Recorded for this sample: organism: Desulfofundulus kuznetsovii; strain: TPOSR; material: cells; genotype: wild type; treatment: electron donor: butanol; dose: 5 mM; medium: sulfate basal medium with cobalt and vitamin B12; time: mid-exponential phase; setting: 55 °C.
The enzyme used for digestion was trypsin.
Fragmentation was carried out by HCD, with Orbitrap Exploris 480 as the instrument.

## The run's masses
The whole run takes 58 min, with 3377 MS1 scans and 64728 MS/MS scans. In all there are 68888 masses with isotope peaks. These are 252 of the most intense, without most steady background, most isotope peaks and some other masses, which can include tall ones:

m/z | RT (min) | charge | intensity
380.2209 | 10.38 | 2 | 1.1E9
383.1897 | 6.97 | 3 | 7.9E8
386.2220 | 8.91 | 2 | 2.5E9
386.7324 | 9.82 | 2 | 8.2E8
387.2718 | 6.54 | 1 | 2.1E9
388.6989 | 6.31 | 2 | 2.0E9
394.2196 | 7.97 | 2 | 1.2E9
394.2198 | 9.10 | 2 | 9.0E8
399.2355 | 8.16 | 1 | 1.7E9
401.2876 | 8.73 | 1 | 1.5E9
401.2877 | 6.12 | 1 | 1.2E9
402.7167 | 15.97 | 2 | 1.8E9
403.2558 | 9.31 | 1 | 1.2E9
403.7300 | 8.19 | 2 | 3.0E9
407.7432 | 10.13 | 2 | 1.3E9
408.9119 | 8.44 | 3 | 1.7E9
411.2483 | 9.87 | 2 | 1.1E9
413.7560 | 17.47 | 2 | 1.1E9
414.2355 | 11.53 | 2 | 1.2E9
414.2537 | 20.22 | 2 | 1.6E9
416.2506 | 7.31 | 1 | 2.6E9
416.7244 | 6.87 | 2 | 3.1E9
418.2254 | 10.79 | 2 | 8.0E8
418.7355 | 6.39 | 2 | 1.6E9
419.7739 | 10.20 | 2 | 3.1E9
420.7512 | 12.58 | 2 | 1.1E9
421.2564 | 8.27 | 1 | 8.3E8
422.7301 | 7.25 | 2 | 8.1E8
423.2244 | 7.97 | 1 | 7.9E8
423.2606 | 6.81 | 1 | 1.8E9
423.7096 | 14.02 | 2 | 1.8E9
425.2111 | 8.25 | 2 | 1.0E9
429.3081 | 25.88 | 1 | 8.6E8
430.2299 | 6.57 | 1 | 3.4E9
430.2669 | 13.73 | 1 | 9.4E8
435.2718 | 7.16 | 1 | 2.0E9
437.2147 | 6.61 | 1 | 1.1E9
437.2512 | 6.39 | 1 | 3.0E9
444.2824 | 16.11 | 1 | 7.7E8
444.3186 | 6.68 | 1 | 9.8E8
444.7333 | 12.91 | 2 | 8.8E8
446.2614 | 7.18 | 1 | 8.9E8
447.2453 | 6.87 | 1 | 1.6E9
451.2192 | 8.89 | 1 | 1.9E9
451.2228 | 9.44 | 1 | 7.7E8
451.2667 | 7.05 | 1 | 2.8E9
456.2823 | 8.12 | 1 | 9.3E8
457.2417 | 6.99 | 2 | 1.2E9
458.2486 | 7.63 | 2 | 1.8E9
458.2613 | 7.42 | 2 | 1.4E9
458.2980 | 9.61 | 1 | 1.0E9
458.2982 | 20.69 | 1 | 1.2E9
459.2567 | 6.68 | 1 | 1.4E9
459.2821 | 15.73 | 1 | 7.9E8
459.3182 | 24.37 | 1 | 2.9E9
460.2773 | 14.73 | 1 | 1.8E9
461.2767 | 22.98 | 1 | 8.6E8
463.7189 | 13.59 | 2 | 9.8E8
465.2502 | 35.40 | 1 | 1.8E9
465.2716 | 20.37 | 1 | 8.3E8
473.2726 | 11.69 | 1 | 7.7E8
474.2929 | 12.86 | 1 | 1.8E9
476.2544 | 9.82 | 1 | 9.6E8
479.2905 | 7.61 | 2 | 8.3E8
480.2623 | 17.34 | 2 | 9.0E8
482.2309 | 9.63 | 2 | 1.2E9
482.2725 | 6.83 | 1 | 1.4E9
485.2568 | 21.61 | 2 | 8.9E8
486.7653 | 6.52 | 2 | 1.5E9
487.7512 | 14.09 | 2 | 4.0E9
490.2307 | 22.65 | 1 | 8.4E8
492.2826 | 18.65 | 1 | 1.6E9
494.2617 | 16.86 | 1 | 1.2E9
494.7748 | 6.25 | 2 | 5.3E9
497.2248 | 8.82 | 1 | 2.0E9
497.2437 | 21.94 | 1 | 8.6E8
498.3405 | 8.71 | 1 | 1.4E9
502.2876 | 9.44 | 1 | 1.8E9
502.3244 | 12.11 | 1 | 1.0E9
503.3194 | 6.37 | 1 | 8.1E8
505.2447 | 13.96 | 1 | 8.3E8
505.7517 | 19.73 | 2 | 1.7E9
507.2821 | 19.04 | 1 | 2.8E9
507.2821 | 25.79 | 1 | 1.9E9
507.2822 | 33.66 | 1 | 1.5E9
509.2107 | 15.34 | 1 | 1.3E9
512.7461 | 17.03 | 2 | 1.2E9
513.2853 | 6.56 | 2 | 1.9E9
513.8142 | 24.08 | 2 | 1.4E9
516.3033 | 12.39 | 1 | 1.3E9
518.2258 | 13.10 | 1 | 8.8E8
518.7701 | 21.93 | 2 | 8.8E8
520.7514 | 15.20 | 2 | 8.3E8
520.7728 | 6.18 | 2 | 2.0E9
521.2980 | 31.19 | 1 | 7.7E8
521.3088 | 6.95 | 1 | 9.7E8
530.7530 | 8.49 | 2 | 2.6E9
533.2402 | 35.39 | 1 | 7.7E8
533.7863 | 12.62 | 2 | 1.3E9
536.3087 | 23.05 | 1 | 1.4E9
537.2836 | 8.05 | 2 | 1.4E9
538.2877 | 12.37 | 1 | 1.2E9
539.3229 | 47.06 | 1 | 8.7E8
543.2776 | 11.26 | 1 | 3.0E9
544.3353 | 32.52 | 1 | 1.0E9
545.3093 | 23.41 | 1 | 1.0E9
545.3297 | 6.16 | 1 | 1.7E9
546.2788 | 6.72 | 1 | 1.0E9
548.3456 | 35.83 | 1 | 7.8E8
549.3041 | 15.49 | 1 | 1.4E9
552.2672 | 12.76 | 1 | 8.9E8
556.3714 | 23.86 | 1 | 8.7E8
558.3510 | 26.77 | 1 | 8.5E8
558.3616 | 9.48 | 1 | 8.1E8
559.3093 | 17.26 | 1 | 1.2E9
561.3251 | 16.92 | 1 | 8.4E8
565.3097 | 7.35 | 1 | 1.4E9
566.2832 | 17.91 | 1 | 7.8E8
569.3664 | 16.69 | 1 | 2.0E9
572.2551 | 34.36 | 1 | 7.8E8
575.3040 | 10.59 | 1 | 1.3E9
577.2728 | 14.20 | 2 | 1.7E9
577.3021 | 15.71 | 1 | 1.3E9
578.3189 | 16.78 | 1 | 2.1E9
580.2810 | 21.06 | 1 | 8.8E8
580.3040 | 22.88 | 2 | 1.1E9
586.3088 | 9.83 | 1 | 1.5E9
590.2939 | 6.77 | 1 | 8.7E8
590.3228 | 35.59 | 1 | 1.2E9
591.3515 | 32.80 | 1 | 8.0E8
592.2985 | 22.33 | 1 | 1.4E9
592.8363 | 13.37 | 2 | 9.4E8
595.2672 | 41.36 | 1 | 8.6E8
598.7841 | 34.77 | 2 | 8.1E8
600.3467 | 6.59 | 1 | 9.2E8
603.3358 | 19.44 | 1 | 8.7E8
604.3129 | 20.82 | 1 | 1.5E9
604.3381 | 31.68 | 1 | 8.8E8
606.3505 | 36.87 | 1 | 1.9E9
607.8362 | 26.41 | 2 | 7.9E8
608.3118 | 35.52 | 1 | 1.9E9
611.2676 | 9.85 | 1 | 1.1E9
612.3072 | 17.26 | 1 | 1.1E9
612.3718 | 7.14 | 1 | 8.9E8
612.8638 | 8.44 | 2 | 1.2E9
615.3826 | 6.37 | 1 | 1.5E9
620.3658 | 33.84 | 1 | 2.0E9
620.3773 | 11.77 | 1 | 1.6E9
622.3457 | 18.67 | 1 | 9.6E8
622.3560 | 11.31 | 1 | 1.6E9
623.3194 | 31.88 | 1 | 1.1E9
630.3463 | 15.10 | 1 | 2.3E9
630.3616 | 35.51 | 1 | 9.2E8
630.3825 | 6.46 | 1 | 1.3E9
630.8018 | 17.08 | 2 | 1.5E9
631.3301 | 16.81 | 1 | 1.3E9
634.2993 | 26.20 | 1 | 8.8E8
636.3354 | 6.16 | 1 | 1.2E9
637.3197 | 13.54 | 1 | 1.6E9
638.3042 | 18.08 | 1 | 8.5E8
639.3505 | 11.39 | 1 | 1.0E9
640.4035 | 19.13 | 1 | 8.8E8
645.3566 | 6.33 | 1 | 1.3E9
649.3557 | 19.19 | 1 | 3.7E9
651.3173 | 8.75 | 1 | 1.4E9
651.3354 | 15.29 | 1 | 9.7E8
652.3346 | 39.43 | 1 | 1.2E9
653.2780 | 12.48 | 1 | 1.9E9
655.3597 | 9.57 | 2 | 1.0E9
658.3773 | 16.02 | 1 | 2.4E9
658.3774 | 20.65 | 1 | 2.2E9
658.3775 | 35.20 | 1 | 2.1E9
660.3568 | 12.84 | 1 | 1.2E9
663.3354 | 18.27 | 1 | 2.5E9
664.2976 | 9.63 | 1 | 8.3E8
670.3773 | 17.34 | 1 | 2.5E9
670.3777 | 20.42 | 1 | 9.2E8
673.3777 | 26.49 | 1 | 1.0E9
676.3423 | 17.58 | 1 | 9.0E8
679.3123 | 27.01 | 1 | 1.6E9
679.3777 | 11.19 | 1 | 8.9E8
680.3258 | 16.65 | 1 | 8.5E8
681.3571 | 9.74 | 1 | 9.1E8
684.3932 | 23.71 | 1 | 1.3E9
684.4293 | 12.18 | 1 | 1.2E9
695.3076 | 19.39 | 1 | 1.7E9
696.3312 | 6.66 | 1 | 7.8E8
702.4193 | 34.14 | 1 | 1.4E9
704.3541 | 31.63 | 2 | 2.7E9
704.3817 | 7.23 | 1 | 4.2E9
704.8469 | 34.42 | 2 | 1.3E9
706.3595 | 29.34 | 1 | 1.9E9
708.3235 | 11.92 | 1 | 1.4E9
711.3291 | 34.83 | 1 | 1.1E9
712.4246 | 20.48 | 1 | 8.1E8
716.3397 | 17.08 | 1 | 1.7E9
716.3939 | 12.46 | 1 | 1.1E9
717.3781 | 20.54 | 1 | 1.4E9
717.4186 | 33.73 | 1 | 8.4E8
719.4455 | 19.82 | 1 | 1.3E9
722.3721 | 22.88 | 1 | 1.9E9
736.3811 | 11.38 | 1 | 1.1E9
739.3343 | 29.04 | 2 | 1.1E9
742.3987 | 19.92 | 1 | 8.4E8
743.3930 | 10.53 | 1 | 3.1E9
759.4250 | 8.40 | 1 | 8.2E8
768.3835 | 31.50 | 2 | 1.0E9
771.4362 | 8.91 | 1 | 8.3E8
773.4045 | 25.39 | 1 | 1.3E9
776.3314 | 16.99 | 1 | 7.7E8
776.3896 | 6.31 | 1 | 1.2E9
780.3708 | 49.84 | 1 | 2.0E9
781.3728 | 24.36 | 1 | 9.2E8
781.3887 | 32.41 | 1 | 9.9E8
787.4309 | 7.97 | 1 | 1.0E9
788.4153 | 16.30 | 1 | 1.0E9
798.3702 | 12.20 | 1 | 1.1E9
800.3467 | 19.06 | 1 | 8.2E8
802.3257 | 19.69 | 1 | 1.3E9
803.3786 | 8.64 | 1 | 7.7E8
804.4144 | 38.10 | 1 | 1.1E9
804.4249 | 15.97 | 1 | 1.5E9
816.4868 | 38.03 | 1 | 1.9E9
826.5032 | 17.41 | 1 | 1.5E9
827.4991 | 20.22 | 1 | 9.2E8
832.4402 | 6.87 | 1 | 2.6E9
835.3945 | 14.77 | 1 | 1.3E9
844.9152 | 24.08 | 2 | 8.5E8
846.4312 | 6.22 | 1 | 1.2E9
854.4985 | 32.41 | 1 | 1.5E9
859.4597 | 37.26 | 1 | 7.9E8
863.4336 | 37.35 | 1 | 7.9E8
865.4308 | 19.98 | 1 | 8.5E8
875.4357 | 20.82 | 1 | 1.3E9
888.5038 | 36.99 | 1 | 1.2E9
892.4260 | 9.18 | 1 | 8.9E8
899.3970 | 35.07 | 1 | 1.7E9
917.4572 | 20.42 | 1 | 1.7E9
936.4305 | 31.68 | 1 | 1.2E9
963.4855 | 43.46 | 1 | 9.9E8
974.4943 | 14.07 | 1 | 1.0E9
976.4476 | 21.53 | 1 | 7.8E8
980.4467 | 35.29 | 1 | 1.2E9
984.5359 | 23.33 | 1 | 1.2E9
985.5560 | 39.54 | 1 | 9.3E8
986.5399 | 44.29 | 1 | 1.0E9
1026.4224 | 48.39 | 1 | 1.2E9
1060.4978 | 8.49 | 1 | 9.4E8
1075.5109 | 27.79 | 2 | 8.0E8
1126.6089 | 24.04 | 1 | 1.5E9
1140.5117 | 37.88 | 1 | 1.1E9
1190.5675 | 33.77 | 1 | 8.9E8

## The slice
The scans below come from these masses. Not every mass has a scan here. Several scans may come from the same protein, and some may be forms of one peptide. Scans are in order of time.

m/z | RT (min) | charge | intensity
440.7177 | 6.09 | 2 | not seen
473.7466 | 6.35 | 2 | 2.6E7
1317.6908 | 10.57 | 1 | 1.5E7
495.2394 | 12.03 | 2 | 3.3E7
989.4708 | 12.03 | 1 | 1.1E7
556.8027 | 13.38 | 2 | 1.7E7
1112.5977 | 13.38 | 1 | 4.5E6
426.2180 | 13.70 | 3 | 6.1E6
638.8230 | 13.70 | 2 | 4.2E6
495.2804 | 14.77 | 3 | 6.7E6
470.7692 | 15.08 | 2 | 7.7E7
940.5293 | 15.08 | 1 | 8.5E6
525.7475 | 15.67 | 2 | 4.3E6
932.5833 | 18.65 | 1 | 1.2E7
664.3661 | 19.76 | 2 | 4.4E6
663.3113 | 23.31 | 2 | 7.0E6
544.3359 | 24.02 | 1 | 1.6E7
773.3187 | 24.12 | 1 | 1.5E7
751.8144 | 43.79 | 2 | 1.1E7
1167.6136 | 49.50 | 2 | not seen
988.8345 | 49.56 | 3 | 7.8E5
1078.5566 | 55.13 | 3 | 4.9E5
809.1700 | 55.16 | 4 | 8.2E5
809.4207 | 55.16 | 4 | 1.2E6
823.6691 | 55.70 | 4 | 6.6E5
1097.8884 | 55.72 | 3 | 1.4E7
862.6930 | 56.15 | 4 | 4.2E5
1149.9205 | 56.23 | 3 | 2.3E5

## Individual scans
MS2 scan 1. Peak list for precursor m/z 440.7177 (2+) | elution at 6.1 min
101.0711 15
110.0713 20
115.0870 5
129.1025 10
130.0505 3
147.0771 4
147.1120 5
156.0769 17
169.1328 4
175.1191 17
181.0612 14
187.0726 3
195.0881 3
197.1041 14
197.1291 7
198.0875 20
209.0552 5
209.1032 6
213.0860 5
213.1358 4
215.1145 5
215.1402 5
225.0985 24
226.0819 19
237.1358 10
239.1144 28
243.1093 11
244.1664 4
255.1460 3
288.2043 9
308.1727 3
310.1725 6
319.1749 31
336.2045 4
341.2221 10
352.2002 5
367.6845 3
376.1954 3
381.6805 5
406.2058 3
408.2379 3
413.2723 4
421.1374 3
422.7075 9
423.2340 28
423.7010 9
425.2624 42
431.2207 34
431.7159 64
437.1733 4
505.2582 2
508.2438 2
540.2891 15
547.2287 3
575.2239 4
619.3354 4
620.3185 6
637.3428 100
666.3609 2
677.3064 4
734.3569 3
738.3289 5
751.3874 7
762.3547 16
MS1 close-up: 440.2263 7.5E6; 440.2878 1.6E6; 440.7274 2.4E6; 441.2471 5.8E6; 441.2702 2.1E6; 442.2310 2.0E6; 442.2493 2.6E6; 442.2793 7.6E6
Assignments: nothing assigned
Peptide: unassigned

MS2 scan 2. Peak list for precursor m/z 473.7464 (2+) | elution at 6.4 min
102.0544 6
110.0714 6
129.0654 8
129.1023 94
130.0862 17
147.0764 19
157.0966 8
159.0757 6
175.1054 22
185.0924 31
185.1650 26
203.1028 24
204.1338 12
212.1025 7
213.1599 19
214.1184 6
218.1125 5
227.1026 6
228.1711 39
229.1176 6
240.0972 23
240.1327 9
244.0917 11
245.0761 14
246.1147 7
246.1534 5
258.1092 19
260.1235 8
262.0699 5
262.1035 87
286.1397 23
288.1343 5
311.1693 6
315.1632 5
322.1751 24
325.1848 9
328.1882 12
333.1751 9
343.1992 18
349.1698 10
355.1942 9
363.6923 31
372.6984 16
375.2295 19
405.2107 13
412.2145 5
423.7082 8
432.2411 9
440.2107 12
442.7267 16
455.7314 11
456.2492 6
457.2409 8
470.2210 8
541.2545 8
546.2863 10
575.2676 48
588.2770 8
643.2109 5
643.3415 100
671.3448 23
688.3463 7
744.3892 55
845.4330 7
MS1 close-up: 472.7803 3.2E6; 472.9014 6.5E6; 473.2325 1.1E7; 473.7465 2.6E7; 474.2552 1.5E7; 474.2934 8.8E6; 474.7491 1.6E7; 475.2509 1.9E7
Assignments: 204.13 -> y2, 333.18 -> y3, 432.24 -> y4, 546.29 -> y5, 643.34 -> y6, 322.18 -> y6++, 744.39 -> y7, 372.70 -> y7++, 845.43 -> y8, 203.10 -> b2, 129.10 -> y1-H2O, 130.09 -> y1-NH3, 315.16 -> y3-H2O, 363.69 -> y7-H2O++, 185.09 -> b2-H2O, 286.14 -> b3-H2O, 175.11 -> a2, 311.17 -> internal-PNV, 440.21 -> internal-PNVE, 102.05 -> imm E
Peptide: TTTPNVEGK
Assignment confidence: secure
Close rivals: none in contention

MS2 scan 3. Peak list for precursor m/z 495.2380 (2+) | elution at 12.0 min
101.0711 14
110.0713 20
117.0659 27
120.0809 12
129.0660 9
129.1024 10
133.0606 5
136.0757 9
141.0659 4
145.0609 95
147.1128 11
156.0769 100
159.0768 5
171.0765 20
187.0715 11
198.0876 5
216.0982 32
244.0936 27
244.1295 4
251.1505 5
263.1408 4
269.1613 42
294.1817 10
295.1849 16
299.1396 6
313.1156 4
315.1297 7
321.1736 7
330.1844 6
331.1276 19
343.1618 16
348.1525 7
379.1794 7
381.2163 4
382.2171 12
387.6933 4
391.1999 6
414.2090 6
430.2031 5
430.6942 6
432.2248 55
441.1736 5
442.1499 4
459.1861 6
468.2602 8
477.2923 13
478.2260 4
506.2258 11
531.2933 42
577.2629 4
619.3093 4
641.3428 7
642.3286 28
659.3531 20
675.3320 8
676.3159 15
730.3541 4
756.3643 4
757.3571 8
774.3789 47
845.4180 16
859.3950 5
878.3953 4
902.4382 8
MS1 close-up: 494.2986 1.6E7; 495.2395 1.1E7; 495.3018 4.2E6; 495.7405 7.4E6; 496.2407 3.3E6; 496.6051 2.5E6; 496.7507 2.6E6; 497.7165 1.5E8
Assignments: 156.08 -> y1, 269.16 -> y2, 432.22 -> y3, 531.29 -> y4, 659.35 -> y5, 774.38 -> y6, 387.69 -> y6++, 845.42 -> y7, 902.44 -> y8, 145.06 -> b2, 216.10 -> b3, 331.13 -> b4, 459.19 -> b5, 251.15 -> y2-H2O, 642.33 -> y5-NH3, 756.36 -> y6-H2O, 757.36 -> y6-NH3, 379.18 -> y6-NH3++, 414.21 -> y7-H2O++, 198.09 -> b3-H2O, 313.12 -> b4-H2O, 441.17 -> b5-H2O, 117.07 -> a2, 129.07 -> internal-GA, 159.08 -> internal-AD-CO, 187.07 -> internal-AD, 244.09 -> internal-DQ, 263.14 -> internal-VY, 315.13 -> internal-ADQ, 343.16 -> internal-DQV, 391.20 -> internal-QVY, 506.23 -> internal-DQVY, 101.07 -> imm Q, 110.07 -> imm H, 136.08 -> imm Y
Peptide: SGADQVYLH
Assignment confidence: secure
Close rivals: none in contention

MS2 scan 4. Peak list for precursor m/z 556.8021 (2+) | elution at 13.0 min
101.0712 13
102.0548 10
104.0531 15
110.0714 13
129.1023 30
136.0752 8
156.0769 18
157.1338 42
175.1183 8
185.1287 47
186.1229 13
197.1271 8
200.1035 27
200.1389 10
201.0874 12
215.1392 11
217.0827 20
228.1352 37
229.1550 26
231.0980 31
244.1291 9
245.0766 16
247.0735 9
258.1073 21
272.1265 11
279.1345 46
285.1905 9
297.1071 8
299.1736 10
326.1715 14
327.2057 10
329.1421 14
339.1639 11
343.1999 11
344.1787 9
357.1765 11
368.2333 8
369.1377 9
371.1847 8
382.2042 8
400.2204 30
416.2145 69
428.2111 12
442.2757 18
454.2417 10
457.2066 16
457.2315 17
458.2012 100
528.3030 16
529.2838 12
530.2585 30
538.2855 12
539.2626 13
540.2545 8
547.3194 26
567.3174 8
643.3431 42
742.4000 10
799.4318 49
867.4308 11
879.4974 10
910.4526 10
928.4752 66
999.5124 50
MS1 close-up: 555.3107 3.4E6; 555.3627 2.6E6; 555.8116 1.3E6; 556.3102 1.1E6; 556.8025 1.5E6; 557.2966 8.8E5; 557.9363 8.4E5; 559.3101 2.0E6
Assignments: 416.21 -> y4, 530.26 -> y5, 643.34 -> y6, 799.43 -> y8, 400.22 -> y8++, 928.48 -> y9, 999.51 -> y10, 185.13 -> b2, 129.10 -> y1-H2O, 244.13 -> y2-H2O, 157.13 -> a2, 258.11 -> internal-AEG, 327.21 -> internal-VLN, 357.18 -> internal-AEGV, 102.05 -> imm E
Peptide: IAEGVLNPGDK
Assignment confidence: secure
Close rivals: none in contention

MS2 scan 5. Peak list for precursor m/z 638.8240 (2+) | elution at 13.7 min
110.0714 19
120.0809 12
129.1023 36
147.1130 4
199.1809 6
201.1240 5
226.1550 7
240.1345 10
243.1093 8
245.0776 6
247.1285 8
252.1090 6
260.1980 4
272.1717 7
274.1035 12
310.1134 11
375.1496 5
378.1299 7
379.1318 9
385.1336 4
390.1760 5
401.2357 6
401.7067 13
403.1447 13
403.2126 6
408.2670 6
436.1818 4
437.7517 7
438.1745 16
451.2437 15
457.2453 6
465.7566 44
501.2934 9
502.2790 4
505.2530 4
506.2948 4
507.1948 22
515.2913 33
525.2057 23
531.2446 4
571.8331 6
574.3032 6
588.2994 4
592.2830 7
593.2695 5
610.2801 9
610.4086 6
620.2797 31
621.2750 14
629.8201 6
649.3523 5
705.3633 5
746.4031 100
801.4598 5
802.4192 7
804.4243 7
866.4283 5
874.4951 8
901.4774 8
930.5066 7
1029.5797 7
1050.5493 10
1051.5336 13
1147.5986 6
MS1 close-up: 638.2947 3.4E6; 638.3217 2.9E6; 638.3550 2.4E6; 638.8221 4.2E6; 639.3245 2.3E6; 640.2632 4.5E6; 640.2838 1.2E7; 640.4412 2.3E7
Assignments: 272.17 -> y2, 403.21 -> y3, 502.28 -> y4, 649.35 -> y5, 746.40 -> y6, 874.50 -> y7, 437.75 -> y7++, 588.30 -> y10++, 274.10 -> b3, 403.14 -> b4, 531.24 -> b5, 385.13 -> b4-H2O, 610.28 -> b6-H2O, 375.15 -> a4, 629.82 -> p-H2O++, 120.08 -> imm F
Peptide: TGDEKPFVMPR
Assignment confidence: secure
Close rivals: none in contention

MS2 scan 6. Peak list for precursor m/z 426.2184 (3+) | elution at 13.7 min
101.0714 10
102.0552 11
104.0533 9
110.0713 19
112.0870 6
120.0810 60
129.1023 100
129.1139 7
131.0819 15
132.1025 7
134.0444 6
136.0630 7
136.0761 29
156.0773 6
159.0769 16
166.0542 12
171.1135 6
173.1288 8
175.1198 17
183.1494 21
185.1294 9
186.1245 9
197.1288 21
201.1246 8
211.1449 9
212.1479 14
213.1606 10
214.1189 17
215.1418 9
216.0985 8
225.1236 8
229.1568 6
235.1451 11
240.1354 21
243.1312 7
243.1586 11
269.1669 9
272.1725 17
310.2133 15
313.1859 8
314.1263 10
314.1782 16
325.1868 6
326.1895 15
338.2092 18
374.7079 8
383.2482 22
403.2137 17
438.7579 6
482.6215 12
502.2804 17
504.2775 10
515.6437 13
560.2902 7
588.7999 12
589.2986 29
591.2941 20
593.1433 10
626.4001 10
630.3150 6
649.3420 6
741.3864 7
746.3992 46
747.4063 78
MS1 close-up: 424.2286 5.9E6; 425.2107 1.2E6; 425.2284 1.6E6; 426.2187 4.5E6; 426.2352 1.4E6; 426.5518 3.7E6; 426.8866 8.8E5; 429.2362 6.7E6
Same neutral mass as scan 5, in a different charge state and at about the same time. Recurring here: scan 5's y2, y3, y4, y5 and y6.
Assignments: 175.12 -> y1, 272.17 -> y2, 403.21 -> y3, 502.28 -> y4, 649.34 -> y5, 746.40 -> y6, 159.08 -> b2, 243.13 -> y4-NH3++, 131.08 -> a2, 102.06 -> imm E, 104.05 -> imm M, 112.09 -> imm R-NH3, 120.08 -> imm F, 129.11 -> imm R
Peptide: TGDEKPFVMPR
Assignment confidence: secure
Close rivals: none in contention

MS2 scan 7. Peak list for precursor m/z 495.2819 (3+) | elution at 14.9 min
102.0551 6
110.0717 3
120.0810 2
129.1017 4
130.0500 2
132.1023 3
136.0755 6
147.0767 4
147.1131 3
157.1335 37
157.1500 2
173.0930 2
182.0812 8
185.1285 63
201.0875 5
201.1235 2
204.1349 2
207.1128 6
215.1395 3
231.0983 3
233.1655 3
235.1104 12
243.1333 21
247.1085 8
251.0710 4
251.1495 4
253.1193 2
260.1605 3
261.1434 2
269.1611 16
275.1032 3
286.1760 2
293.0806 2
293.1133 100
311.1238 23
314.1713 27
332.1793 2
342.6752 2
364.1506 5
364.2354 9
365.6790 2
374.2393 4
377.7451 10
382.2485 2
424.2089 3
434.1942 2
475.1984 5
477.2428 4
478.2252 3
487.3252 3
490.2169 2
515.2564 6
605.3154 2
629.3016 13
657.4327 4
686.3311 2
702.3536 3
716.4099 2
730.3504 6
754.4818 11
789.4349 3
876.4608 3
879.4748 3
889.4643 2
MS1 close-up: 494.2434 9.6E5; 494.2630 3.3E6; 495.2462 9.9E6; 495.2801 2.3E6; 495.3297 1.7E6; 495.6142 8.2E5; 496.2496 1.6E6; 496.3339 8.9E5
Assignments: 147.11 -> y1, 204.13 -> y2, 374.24 -> y4, 487.33 -> y5, 657.43 -> y7, 754.48 -> y8, 377.75 -> y8++, 515.26 -> b5, 629.30 -> b6, 730.35 -> b7, 365.68 -> b7++, 129.10 -> y1-H2O, 702.35 -> a7, 102.06 -> imm E
Peptide: RAGTENTPGIIGLGK
Assignment confidence: probable
Close rivals: none in contention

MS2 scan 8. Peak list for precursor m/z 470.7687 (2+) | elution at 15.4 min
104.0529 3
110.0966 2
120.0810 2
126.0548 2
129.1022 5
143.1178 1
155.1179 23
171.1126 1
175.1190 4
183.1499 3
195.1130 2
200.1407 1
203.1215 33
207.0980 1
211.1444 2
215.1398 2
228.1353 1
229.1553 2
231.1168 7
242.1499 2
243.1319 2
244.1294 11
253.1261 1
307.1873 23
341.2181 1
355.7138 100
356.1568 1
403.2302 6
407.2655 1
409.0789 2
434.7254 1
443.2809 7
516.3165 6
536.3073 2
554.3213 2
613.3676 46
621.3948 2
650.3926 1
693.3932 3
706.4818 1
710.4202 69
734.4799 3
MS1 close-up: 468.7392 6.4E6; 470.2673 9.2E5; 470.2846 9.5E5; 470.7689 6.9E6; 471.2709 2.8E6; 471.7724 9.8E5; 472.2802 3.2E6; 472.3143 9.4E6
Assignments: 175.12 -> y1, 403.23 -> y3, 516.32 -> y4, 613.37 -> y5, 307.19 -> y5++, 710.42 -> y6, 355.71 -> y6++, 231.12 -> b2, 693.39 -> y6-NH3, 203.12 -> a2, 183.15 -> internal-PI-CO, 195.11 -> internal-PP, 211.14 -> internal-PI, 407.27 -> internal-PPIV, 536.31 -> internal-PPIVE, 104.05 -> imm M
Peptide: VMPPIVER
Assignment confidence: secure
Close rivals: none in contention

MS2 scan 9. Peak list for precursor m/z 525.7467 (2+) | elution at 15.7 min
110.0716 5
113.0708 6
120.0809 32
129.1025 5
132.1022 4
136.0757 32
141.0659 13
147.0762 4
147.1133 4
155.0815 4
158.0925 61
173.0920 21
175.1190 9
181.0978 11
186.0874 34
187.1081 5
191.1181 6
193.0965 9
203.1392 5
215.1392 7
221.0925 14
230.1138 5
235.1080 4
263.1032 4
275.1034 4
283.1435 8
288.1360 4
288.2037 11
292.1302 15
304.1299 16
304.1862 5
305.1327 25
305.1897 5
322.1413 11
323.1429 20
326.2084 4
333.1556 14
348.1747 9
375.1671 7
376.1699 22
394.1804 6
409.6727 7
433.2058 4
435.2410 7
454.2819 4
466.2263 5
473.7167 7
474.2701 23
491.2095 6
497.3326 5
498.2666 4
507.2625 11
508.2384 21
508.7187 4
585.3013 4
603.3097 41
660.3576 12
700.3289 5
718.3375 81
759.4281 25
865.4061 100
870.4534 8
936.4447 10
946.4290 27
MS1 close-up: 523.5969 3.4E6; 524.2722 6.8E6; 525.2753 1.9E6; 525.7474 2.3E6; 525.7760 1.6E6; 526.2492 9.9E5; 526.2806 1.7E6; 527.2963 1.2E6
Assignments: 175.12 -> y1, 288.20 -> y2, 474.27 -> y4, 603.31 -> y5, 718.34 -> y6, 865.41 -> y7, 433.21 -> y7++, 936.44 -> y8, 186.09 -> b2, 333.16 -> b3, 585.30 -> y5-H2O, 700.33 -> y6-H2O, 158.09 -> a2, 235.11 -> internal-FD-CO, 263.10 -> internal-FD, 120.08 -> imm F
Peptide: NAFDEGELR
Assignment confidence: secure
Close rivals: none in contention

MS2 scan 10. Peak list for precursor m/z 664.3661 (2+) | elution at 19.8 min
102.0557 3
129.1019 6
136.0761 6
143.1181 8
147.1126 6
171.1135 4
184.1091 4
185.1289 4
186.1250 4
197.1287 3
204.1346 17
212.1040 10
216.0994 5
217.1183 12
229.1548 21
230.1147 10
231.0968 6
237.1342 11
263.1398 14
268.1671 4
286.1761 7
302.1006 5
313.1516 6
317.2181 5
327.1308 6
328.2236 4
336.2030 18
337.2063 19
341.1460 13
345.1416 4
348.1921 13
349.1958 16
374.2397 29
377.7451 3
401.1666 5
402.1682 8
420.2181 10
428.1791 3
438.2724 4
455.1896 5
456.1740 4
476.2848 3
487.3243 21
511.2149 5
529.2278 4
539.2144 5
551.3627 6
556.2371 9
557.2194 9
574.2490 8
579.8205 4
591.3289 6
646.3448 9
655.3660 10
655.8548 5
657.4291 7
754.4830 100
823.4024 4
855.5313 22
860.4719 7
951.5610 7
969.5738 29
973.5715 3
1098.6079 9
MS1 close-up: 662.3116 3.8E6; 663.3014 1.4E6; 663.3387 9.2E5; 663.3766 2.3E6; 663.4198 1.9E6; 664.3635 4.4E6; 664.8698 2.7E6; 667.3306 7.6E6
Compared with scan 7, this peptide measures about 156.11 Da lighter. Shared peaks include scan 7's y1, y2, y4, y5, y7, y8 and y8++. Shifted by that mass: scan 7's b7 to 574.25 (b6 here).
Assignments: 147.11 -> y1, 204.13 -> y2, 317.22 -> y3, 374.24 -> y4, 487.32 -> y5, 657.43 -> y7, 754.48 -> y8, 377.75 -> y8++, 855.53 -> y9, 969.57 -> y10, 1098.61 -> y11, 230.11 -> b3, 574.25 -> b6, 129.10 -> y1-H2O, 186.13 -> y2-H2O, 951.56 -> y10-H2O, 476.28 -> y10-H2O++, 591.33 -> y12-H2O++, 212.10 -> b3-H2O, 341.15 -> b4-H2O, 455.19 -> b5-H2O, 456.17 -> b5-NH3, 556.24 -> b6-H2O, 557.22 -> b6-NH3, 823.40 -> b9-H2O, 655.37 -> p-H2O++, 655.85 -> p-NH3++, 143.12 -> internal-GI-CO, 171.11 -> internal-GI, 216.10 -> internal-NT, 231.10 -> internal-TE, 268.17 -> internal-PGI, 313.15 -> internal-NTP, 327.13 -> internal-TEN-H2O, 345.14 -> internal-TEN, 438.27 -> internal-PGIIG, 102.06 -> imm E
Peptide: AGTENTPGIIGLGK
Assignment confidence: secure
Close rivals: none in contention

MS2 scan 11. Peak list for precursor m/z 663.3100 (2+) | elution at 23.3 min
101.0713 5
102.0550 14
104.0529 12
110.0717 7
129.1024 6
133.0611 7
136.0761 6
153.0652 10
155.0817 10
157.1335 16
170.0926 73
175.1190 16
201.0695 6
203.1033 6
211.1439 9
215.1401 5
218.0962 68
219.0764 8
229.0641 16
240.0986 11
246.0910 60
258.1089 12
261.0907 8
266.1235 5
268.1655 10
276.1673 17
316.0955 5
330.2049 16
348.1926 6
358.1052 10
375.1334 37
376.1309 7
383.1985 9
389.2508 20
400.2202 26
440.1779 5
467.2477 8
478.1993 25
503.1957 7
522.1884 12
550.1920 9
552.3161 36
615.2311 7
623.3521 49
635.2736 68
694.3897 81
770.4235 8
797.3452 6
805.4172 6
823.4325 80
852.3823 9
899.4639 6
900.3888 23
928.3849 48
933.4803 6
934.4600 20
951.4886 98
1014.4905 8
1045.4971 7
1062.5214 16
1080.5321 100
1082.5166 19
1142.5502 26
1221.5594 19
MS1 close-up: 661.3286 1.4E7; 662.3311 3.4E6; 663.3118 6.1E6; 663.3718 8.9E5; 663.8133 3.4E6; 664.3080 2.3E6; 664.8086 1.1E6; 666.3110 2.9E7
Assignments: 175.12 -> y1, 276.17 -> y2, 389.25 -> y3, 552.32 -> y4, 623.35 -> y5, 694.39 -> y6, 823.43 -> y7, 951.49 -> y8, 1080.53 -> y9, 246.09 -> b2, 375.13 -> b3, 503.20 -> b4, 805.42 -> y7-H2O, 933.48 -> y8-H2O, 934.46 -> y8-NH3, 467.25 -> y8-H2O++, 1062.52 -> y9-H2O, 229.06 -> b2-NH3, 358.11 -> b3-NH3, 218.10 -> a2, 215.14 -> internal-LT, 240.10 -> internal-EQ-H2O, 258.11 -> internal-EQ, 261.09 -> internal-ME, 348.19 -> internal-AYL, 101.07 -> imm Q, 102.06 -> imm E, 104.05 -> imm M, 136.08 -> imm Y
Peptide: NMEQEAAYLTR
Assignment confidence: secure
Close rivals: none in contention

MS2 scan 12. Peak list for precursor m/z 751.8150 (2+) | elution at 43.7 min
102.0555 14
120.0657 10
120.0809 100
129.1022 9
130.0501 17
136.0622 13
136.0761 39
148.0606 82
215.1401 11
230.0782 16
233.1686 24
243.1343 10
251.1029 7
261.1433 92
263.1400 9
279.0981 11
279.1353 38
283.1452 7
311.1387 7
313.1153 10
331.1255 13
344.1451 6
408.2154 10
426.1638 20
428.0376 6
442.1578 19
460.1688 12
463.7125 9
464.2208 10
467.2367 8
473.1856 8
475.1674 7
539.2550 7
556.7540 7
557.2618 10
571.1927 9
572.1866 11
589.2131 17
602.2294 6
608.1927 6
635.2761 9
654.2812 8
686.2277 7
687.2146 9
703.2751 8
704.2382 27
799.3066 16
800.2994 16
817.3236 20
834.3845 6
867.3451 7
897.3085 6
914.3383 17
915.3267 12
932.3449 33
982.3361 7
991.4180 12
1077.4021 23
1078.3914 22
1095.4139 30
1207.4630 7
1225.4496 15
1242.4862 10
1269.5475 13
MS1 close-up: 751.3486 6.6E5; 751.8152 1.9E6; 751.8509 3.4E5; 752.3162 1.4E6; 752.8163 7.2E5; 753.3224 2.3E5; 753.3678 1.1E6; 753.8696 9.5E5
Assignments: 148.06 -> y1, 261.14 -> y2, 408.22 -> y3, 230.08 -> b2, 331.13 -> b3, 460.17 -> b4, 589.21 -> b5, 704.24 -> b6, 817.32 -> b7, 932.34 -> b8, 1095.41 -> b9, 1242.49 -> b10, 130.05 -> y1-H2O, 243.13 -> y2-H2O, 313.12 -> b3-H2O, 442.16 -> b4-H2O, 572.19 -> b5-NH3, 686.23 -> b6-H2O, 687.21 -> b6-NH3, 799.31 -> b7-H2O, 800.30 -> b7-NH3, 914.34 -> b8-H2O, 915.33 -> b8-NH3, 1077.40 -> b9-H2O, 1078.39 -> b9-NH3, 1225.45 -> b10-NH3, 251.10 -> internal-DY-CO, 279.10 -> internal-DY, 283.15 -> internal-YF-CO, 311.14 -> internal-YF, 344.15 -> internal-DID, 426.16 -> internal-DYF, 473.19 -> internal-EDID, 475.17 -> internal-TEED, 539.26 -> internal-IDYF, 102.06 -> imm E, 120.08 -> imm F, 136.08 -> imm Y
Peptide: DNTEEDIDYFLE
Assignment confidence: secure
Close rivals: none in contention

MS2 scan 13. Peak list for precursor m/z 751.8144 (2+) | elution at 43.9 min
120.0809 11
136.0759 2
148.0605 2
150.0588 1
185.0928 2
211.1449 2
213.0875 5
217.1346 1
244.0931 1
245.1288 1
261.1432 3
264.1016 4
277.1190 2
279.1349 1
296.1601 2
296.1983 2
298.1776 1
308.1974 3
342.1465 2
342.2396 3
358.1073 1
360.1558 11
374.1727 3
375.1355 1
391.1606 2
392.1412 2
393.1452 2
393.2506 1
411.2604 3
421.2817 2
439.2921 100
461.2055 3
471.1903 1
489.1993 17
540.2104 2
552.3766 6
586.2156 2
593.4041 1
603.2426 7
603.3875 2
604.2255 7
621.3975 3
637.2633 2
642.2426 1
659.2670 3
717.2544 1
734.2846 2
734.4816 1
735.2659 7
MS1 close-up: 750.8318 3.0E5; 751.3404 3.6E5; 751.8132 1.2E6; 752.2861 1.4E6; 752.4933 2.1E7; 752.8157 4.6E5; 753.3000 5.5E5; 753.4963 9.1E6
Assignments: 148.06 -> y1, 261.14 -> y2, 120.08 -> imm F, 136.08 -> imm Y
Peptide: DNTEEDIDYFLE
Assignment confidence: outside chance
Close rivals: none in contention

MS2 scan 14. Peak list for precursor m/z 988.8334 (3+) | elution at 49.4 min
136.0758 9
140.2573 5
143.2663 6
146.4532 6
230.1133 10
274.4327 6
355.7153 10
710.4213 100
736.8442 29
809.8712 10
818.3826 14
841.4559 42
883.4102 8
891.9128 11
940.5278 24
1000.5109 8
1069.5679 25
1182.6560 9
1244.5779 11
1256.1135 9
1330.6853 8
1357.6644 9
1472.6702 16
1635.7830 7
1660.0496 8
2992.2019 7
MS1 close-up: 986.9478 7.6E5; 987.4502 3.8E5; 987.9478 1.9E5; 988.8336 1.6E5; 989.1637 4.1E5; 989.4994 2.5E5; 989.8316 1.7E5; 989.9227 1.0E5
Assignments: 710.42 -> y6, 355.72 -> y6++, 841.46 -> y7, 940.53 -> y8, 1069.57 -> y9, 1182.66 -> y10, 1000.51 -> b9, 1244.58 -> b11, 1357.66 -> b12, 1472.67 -> b13, 736.84 -> b13++, 818.38 -> b14++, 891.91 -> b15++, 809.87 -> b14-NH3++, 883.41 -> b15-NH3++, 136.08 -> imm Y
Peptide: ITLGRDNTEEDIDYFLEVMPPIVER
Assignment confidence: probable
Close rivals: none in contention

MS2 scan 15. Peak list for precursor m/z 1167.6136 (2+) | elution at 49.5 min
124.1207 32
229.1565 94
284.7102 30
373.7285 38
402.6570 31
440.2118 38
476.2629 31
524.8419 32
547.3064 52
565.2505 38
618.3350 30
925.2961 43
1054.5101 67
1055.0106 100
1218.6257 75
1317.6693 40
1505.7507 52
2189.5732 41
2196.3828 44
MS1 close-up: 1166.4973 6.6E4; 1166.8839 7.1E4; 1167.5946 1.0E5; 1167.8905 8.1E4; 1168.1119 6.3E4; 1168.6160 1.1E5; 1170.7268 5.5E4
Assignments: 476.26 -> y4, 547.31 -> y5, 618.34 -> y6, 1218.63 -> y12, 1317.67 -> y13, 1505.75 -> y15, 1054.51 -> y20++, 440.21 -> internal-PVDQ, 1055.01 -> y20++ M+1
Peptide: ILPVDQYGMVSVEDVAAAITDK
Assignment confidence: probable
Close rivals: none in contention

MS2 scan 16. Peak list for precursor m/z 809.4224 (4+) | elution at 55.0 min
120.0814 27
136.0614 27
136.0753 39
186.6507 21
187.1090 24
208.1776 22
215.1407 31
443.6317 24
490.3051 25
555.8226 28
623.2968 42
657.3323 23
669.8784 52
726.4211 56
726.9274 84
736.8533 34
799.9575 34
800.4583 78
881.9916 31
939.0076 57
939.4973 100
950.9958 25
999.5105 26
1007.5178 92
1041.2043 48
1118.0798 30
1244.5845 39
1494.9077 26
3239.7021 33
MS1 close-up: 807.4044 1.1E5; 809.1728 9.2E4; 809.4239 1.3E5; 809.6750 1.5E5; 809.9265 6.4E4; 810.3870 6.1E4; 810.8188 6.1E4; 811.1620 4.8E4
Assignments: 490.31 -> y8++, 555.82 -> y9++, 669.88 -> y11++, 726.42 -> y12++, 799.96 -> y13++, 939.01 -> y15++, 215.14 -> b2, 1244.58 -> b11, 736.85 -> b13++, 120.08 -> imm F, 136.08 -> imm Y, 726.93 -> y12++ M+1, 800.46 -> y13++ M+1
Peptide: ITLGRDNTEEDIDYFLEVMPPIVERLR with an M+1 precursor
Assignment confidence: probable
Close rivals: none in contention

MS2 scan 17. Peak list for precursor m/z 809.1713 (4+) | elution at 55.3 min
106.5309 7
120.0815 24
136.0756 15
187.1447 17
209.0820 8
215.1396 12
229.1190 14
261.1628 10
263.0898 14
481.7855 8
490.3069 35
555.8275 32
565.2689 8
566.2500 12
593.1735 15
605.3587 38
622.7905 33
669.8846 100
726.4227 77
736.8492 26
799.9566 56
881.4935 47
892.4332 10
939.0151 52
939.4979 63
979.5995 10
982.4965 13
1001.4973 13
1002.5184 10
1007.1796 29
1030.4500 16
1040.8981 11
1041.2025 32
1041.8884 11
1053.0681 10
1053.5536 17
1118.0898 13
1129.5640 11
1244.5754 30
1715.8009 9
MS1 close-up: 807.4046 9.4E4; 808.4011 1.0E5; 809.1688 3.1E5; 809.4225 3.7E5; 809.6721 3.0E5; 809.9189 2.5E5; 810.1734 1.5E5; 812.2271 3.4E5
Relative to scan 14, the neutral mass is about 269.18 Da heavier. Recurring here: scan 14's b11 and b13++. Moved by the same mass, divided by the ion's charge: that scan's y6 to 979.60 (y8 here), y6++ to 490.31 (y8++ here).
Assignments: 979.60 -> y8, 490.31 -> y8++, 555.83 -> y9++, 605.36 -> y10++, 669.88 -> y11++, 726.42 -> y12++, 799.96 -> y13++, 881.49 -> y14++, 939.02 -> y15++, 1053.07 -> y17++, 1007.18 -> y25+++, 215.14 -> b2, 1129.56 -> b10, 565.27 -> b10++, 1244.58 -> b11, 622.79 -> b11++, 736.85 -> b13++, 481.79 -> y8-NH3++, 982.50 -> b9-H2O, 187.14 -> a2, 229.12 -> internal-DI, 261.16 -> internal-FL, 120.08 -> imm F, 136.08 -> imm Y
Peptide: ITLGRDNTEEDIDYFLEVMPPIVERLR
Assignment confidence: probable
Close rivals: none in contention

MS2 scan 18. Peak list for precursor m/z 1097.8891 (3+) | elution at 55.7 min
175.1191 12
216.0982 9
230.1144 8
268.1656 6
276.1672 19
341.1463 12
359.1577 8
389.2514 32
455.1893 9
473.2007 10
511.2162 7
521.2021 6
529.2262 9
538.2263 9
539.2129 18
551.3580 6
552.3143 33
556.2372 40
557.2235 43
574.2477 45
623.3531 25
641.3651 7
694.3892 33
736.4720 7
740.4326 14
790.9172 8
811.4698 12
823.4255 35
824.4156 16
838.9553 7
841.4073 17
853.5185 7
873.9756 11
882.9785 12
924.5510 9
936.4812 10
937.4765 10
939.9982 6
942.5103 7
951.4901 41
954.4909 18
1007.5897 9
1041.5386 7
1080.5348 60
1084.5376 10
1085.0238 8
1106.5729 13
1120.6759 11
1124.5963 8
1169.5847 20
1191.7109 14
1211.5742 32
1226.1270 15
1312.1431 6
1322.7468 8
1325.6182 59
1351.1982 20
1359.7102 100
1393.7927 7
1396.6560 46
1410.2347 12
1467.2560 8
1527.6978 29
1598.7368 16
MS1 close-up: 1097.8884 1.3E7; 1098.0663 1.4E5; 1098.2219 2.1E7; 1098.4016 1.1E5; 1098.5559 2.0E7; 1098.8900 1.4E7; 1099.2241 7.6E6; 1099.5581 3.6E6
Relative to scan 10, the neutral mass is about 1963.93 Da heavier. The peaks in common include scan 10's b3 and b6. Moved by the same mass, divided by the ion's charge: scan 10's y8++ to 1359.71 (y26++ here).
Assignments: 175.12 -> y1, 276.17 -> y2, 389.25 -> y3, 552.31 -> y4, 623.35 -> y5, 694.39 -> y6, 823.43 -> y7, 951.49 -> y8, 1080.53 -> y9, 1211.57 -> y10, 1325.62 -> y11, 1396.66 -> y12, 1527.70 -> y13, 1598.74 -> y14, 1084.54 -> y20++, 1169.58 -> y22++, 1226.13 -> y23++, 1359.71 -> y26++, 1410.23 -> y27++, 1467.26 -> y28++, 230.11 -> b3, 359.16 -> b4, 473.20 -> b5, 574.25 -> b6, 841.41 -> b9, 954.49 -> b10, 1124.60 -> b12, 790.92 -> b17++, 882.98 -> b19++, 1351.20 -> y26-NH3++, 341.15 -> b4-H2O, 455.19 -> b5-H2O, 556.24 -> b6-H2O, 557.22 -> b6-NH3, 936.48 -> b10-H2O, 838.96 -> b18-NH3++, 873.98 -> b19-H2O++, 216.10 -> internal-NT, 268.17 -> internal-PGI, 551.36 -> internal-PGIIGL, 937.48 -> b10-H2O M+1
Peptide: AGTENTPGIIGLGKAAELAMANMEQEAAYLTR
Assignment confidence: secure
Close rivals: none in contention

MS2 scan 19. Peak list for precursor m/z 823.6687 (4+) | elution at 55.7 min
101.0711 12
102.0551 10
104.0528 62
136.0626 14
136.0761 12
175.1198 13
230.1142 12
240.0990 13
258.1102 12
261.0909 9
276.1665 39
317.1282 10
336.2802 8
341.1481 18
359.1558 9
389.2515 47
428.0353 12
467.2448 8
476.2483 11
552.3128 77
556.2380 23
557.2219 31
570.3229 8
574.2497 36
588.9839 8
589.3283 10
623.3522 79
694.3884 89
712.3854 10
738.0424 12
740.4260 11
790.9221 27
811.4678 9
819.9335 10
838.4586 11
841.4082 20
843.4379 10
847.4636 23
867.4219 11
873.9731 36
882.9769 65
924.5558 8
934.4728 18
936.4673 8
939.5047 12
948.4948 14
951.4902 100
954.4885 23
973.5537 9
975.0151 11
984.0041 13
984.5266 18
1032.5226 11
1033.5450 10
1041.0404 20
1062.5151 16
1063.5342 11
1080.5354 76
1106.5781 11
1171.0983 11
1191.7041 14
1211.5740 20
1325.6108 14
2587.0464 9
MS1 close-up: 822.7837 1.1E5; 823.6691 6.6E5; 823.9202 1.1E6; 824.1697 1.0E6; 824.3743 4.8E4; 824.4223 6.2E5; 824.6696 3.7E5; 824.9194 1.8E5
The same neutral mass as scan 18, at another charge and at about the same time. The peaks in common include that scan's y3, y4, y5, y6, y8, y9, y10 and y11.
Assignments: 175.12 -> y1, 276.17 -> y2, 389.25 -> y3, 552.31 -> y4, 623.35 -> y5, 694.39 -> y6, 951.49 -> y8, 476.25 -> y8++, 1080.54 -> y9, 1211.57 -> y10, 1325.61 -> y11, 230.11 -> b3, 359.16 -> b4, 574.25 -> b6, 841.41 -> b9, 954.49 -> b10, 790.92 -> b17++, 847.46 -> b18++, 882.98 -> b19++, 948.49 -> b20++, 984.00 -> b21++, 1041.04 -> b22++, 1171.10 -> b24++, 934.47 -> y8-NH3, 467.24 -> y8-H2O++, 1062.52 -> y9-H2O, 341.15 -> b4-H2O, 556.24 -> b6-H2O, 557.22 -> b6-NH3, 936.47 -> b10-H2O, 838.46 -> b18-H2O++, 873.97 -> b19-H2O++, 939.50 -> b20-H2O++, 975.02 -> b21-H2O++, 1032.52 -> b22-NH3++, 101.07 -> a2, 240.10 -> internal-EQ-H2O, 258.11 -> internal-EQ, 261.09 -> internal-ME, 317.13 -> internal-MAN, 102.06 -> imm E, 104.05 -> imm M, 136.08 -> imm Y
Peptide: AGTENTPGIIGLGKAAELAMANMEQEAAYLTR
Assignment confidence: secure
Close rivals: none in contention

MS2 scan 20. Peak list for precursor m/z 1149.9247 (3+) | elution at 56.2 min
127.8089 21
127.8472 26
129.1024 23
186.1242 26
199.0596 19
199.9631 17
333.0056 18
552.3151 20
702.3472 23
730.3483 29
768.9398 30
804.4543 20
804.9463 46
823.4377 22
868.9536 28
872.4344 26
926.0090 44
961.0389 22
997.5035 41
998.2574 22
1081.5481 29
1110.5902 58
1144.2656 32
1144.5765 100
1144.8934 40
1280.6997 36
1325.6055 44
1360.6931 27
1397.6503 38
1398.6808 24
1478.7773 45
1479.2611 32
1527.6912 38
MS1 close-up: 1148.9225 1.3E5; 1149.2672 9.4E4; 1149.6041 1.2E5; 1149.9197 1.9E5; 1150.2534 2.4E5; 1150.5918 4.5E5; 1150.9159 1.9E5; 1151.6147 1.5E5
Compared with scan 19, this peptide measures about 156.11 Da heavier. Shared peaks include scan 19's y4 and y11. Moved by the same mass, divided by the ion's charge: that scan's b6 to 730.35 (b7 here), b9 to 997.50 (b10 here), b10 to 1110.59 (b11 here), b19++ to 961.04 (b20++ here).
Assignments: 552.32 -> y4, 823.44 -> y7, 1325.61 -> y11, 1527.69 -> y13, 730.35 -> b7, 997.50 -> b10, 1110.59 -> b11, 1280.70 -> b13, 768.94 -> b16++, 804.45 -> b17++, 868.95 -> b18++, 961.04 -> b20++, 186.12 -> y3-H2O++
Peptide: RAGTENTPGIIGLGKAAELAMANMEQEAAYLTR
Assignment confidence: probable
Close rivals: none in contention

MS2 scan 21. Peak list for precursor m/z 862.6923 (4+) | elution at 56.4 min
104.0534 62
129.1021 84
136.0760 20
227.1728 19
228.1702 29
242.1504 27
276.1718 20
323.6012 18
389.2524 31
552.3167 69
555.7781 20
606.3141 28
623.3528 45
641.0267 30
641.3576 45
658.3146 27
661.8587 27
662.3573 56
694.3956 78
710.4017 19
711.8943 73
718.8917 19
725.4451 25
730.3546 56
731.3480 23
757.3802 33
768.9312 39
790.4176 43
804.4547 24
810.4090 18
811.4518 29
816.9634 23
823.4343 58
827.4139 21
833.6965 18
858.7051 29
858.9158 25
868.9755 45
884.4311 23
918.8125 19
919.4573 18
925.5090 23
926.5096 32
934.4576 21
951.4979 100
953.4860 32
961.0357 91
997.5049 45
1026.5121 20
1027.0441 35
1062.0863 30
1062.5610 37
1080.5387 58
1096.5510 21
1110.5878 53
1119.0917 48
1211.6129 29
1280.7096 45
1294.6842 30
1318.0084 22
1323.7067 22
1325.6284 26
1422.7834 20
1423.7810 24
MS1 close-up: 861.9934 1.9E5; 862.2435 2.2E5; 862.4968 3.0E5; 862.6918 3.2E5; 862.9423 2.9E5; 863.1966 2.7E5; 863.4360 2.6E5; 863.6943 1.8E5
The same neutral mass as scan 20, in a different charge state and at about the same time. Shared peaks include scan 20's b11, b13, b16++, b17++, b20++, y4, y7 and y11.
Assignments: 276.17 -> y2, 389.25 -> y3, 552.32 -> y4, 623.35 -> y5, 694.40 -> y6, 823.43 -> y7, 951.50 -> y8, 1080.54 -> y9, 1325.63 -> y11, 730.35 -> b7, 827.41 -> b8, 884.43 -> b9, 997.50 -> b10, 1110.59 -> b11, 1280.71 -> b13, 768.93 -> b16++, 804.45 -> b17++, 868.98 -> b18++, 925.51 -> b19++, 961.04 -> b20++, 641.03 -> b20+++, 1062.09 -> b22++, 1119.09 -> b23++, 918.81 -> b27+++, 934.46 -> y8-NH3, 104.05 -> imm M, 136.08 -> imm Y, 641.36 -> b20+++ M+1
Peptide: RAGTENTPGIIGLGKAAELAMANMEQEAAYLTR
Assignment confidence: secure
Close rivals: none in contention

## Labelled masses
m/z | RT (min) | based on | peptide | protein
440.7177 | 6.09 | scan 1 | unassigned | -
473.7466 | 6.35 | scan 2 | TTTPNVEGK | UPF0145 protein SAMN02745219_00962 (A0A1M6DLC1)
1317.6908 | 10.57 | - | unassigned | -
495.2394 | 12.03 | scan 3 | SGADQVYLH | Starch/carbohydrate-binding module (Family 53) (A0A1M6HEF0)
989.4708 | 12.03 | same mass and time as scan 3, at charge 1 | SGADQVYLH | Starch/carbohydrate-binding module (Family 53) (A0A1M6HEF0)
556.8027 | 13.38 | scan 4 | IAEGVLNPGDK | Transcriptional regulator, GntR family (A0A1M6E072)
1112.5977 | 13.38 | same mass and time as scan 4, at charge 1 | IAEGVLNPGDK | Transcriptional regulator, GntR family (A0A1M6E072)
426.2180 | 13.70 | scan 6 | TGDEKPFVMPR | ligA
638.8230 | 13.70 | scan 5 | TGDEKPFVMPR | ligA
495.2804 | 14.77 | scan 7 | RAGTENTPGIIGLGK | iscS
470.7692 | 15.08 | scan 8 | VMPPIVER | iscS
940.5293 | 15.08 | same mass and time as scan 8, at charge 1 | VMPPIVER | iscS
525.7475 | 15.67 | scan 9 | NAFDEGELR | ligA
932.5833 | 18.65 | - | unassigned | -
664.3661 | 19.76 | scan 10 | AGTENTPGIIGLGK | iscS
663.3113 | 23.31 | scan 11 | NMEQEAAYLTR | a variant or close relative of iscS
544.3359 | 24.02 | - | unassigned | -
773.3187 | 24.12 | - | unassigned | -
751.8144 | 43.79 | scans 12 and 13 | DNTEEDIDYFLE | iscS
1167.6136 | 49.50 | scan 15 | ILPVDQYGMVSVEDVAAAITDK | iscS
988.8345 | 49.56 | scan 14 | ITLGRDNTEEDIDYFLEVMPPIVER | iscS
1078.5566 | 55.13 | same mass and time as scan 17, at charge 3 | ITLGRDNTEEDIDYFLEVMPPIVERLR | iscS
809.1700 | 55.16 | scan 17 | ITLGRDNTEEDIDYFLEVMPPIVERLR | iscS
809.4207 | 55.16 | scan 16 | ITLGRDNTEEDIDYFLEVMPPIVERLR with an M+1 precursor | iscS
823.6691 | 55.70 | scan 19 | AGTENTPGIIGLGKAAELAMANMEQEAAYLTR | a variant or close relative of iscS
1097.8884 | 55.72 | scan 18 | AGTENTPGIIGLGKAAELAMANMEQEAAYLTR | a variant or close relative of iscS
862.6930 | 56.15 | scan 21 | RAGTENTPGIIGLGKAAELAMANMEQEAAYLTR | a variant or close relative of iscS
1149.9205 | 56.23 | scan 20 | RAGTENTPGIIGLGKAAELAMANMEQEAAYLTR | a variant or close relative of iscS

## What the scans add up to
- Scans 5, 6 and 9: 2 peptides of DNA ligase (ligA, A0A1M6IUE0, Desulfofundulus thermosubterraneus). These scans cover residues 88-96 and 396-406 of its 668 residues.
- Scans 7, 8, 10, 11, 12, 14, 15, 16, 17, 18, 19, 20 and 21: 10 peptides of Cysteine desulfurase IscS (iscS, A0A1M4Y915, Desulfofundulus australicus) or of its close relatives. Scan 13 may belong here too.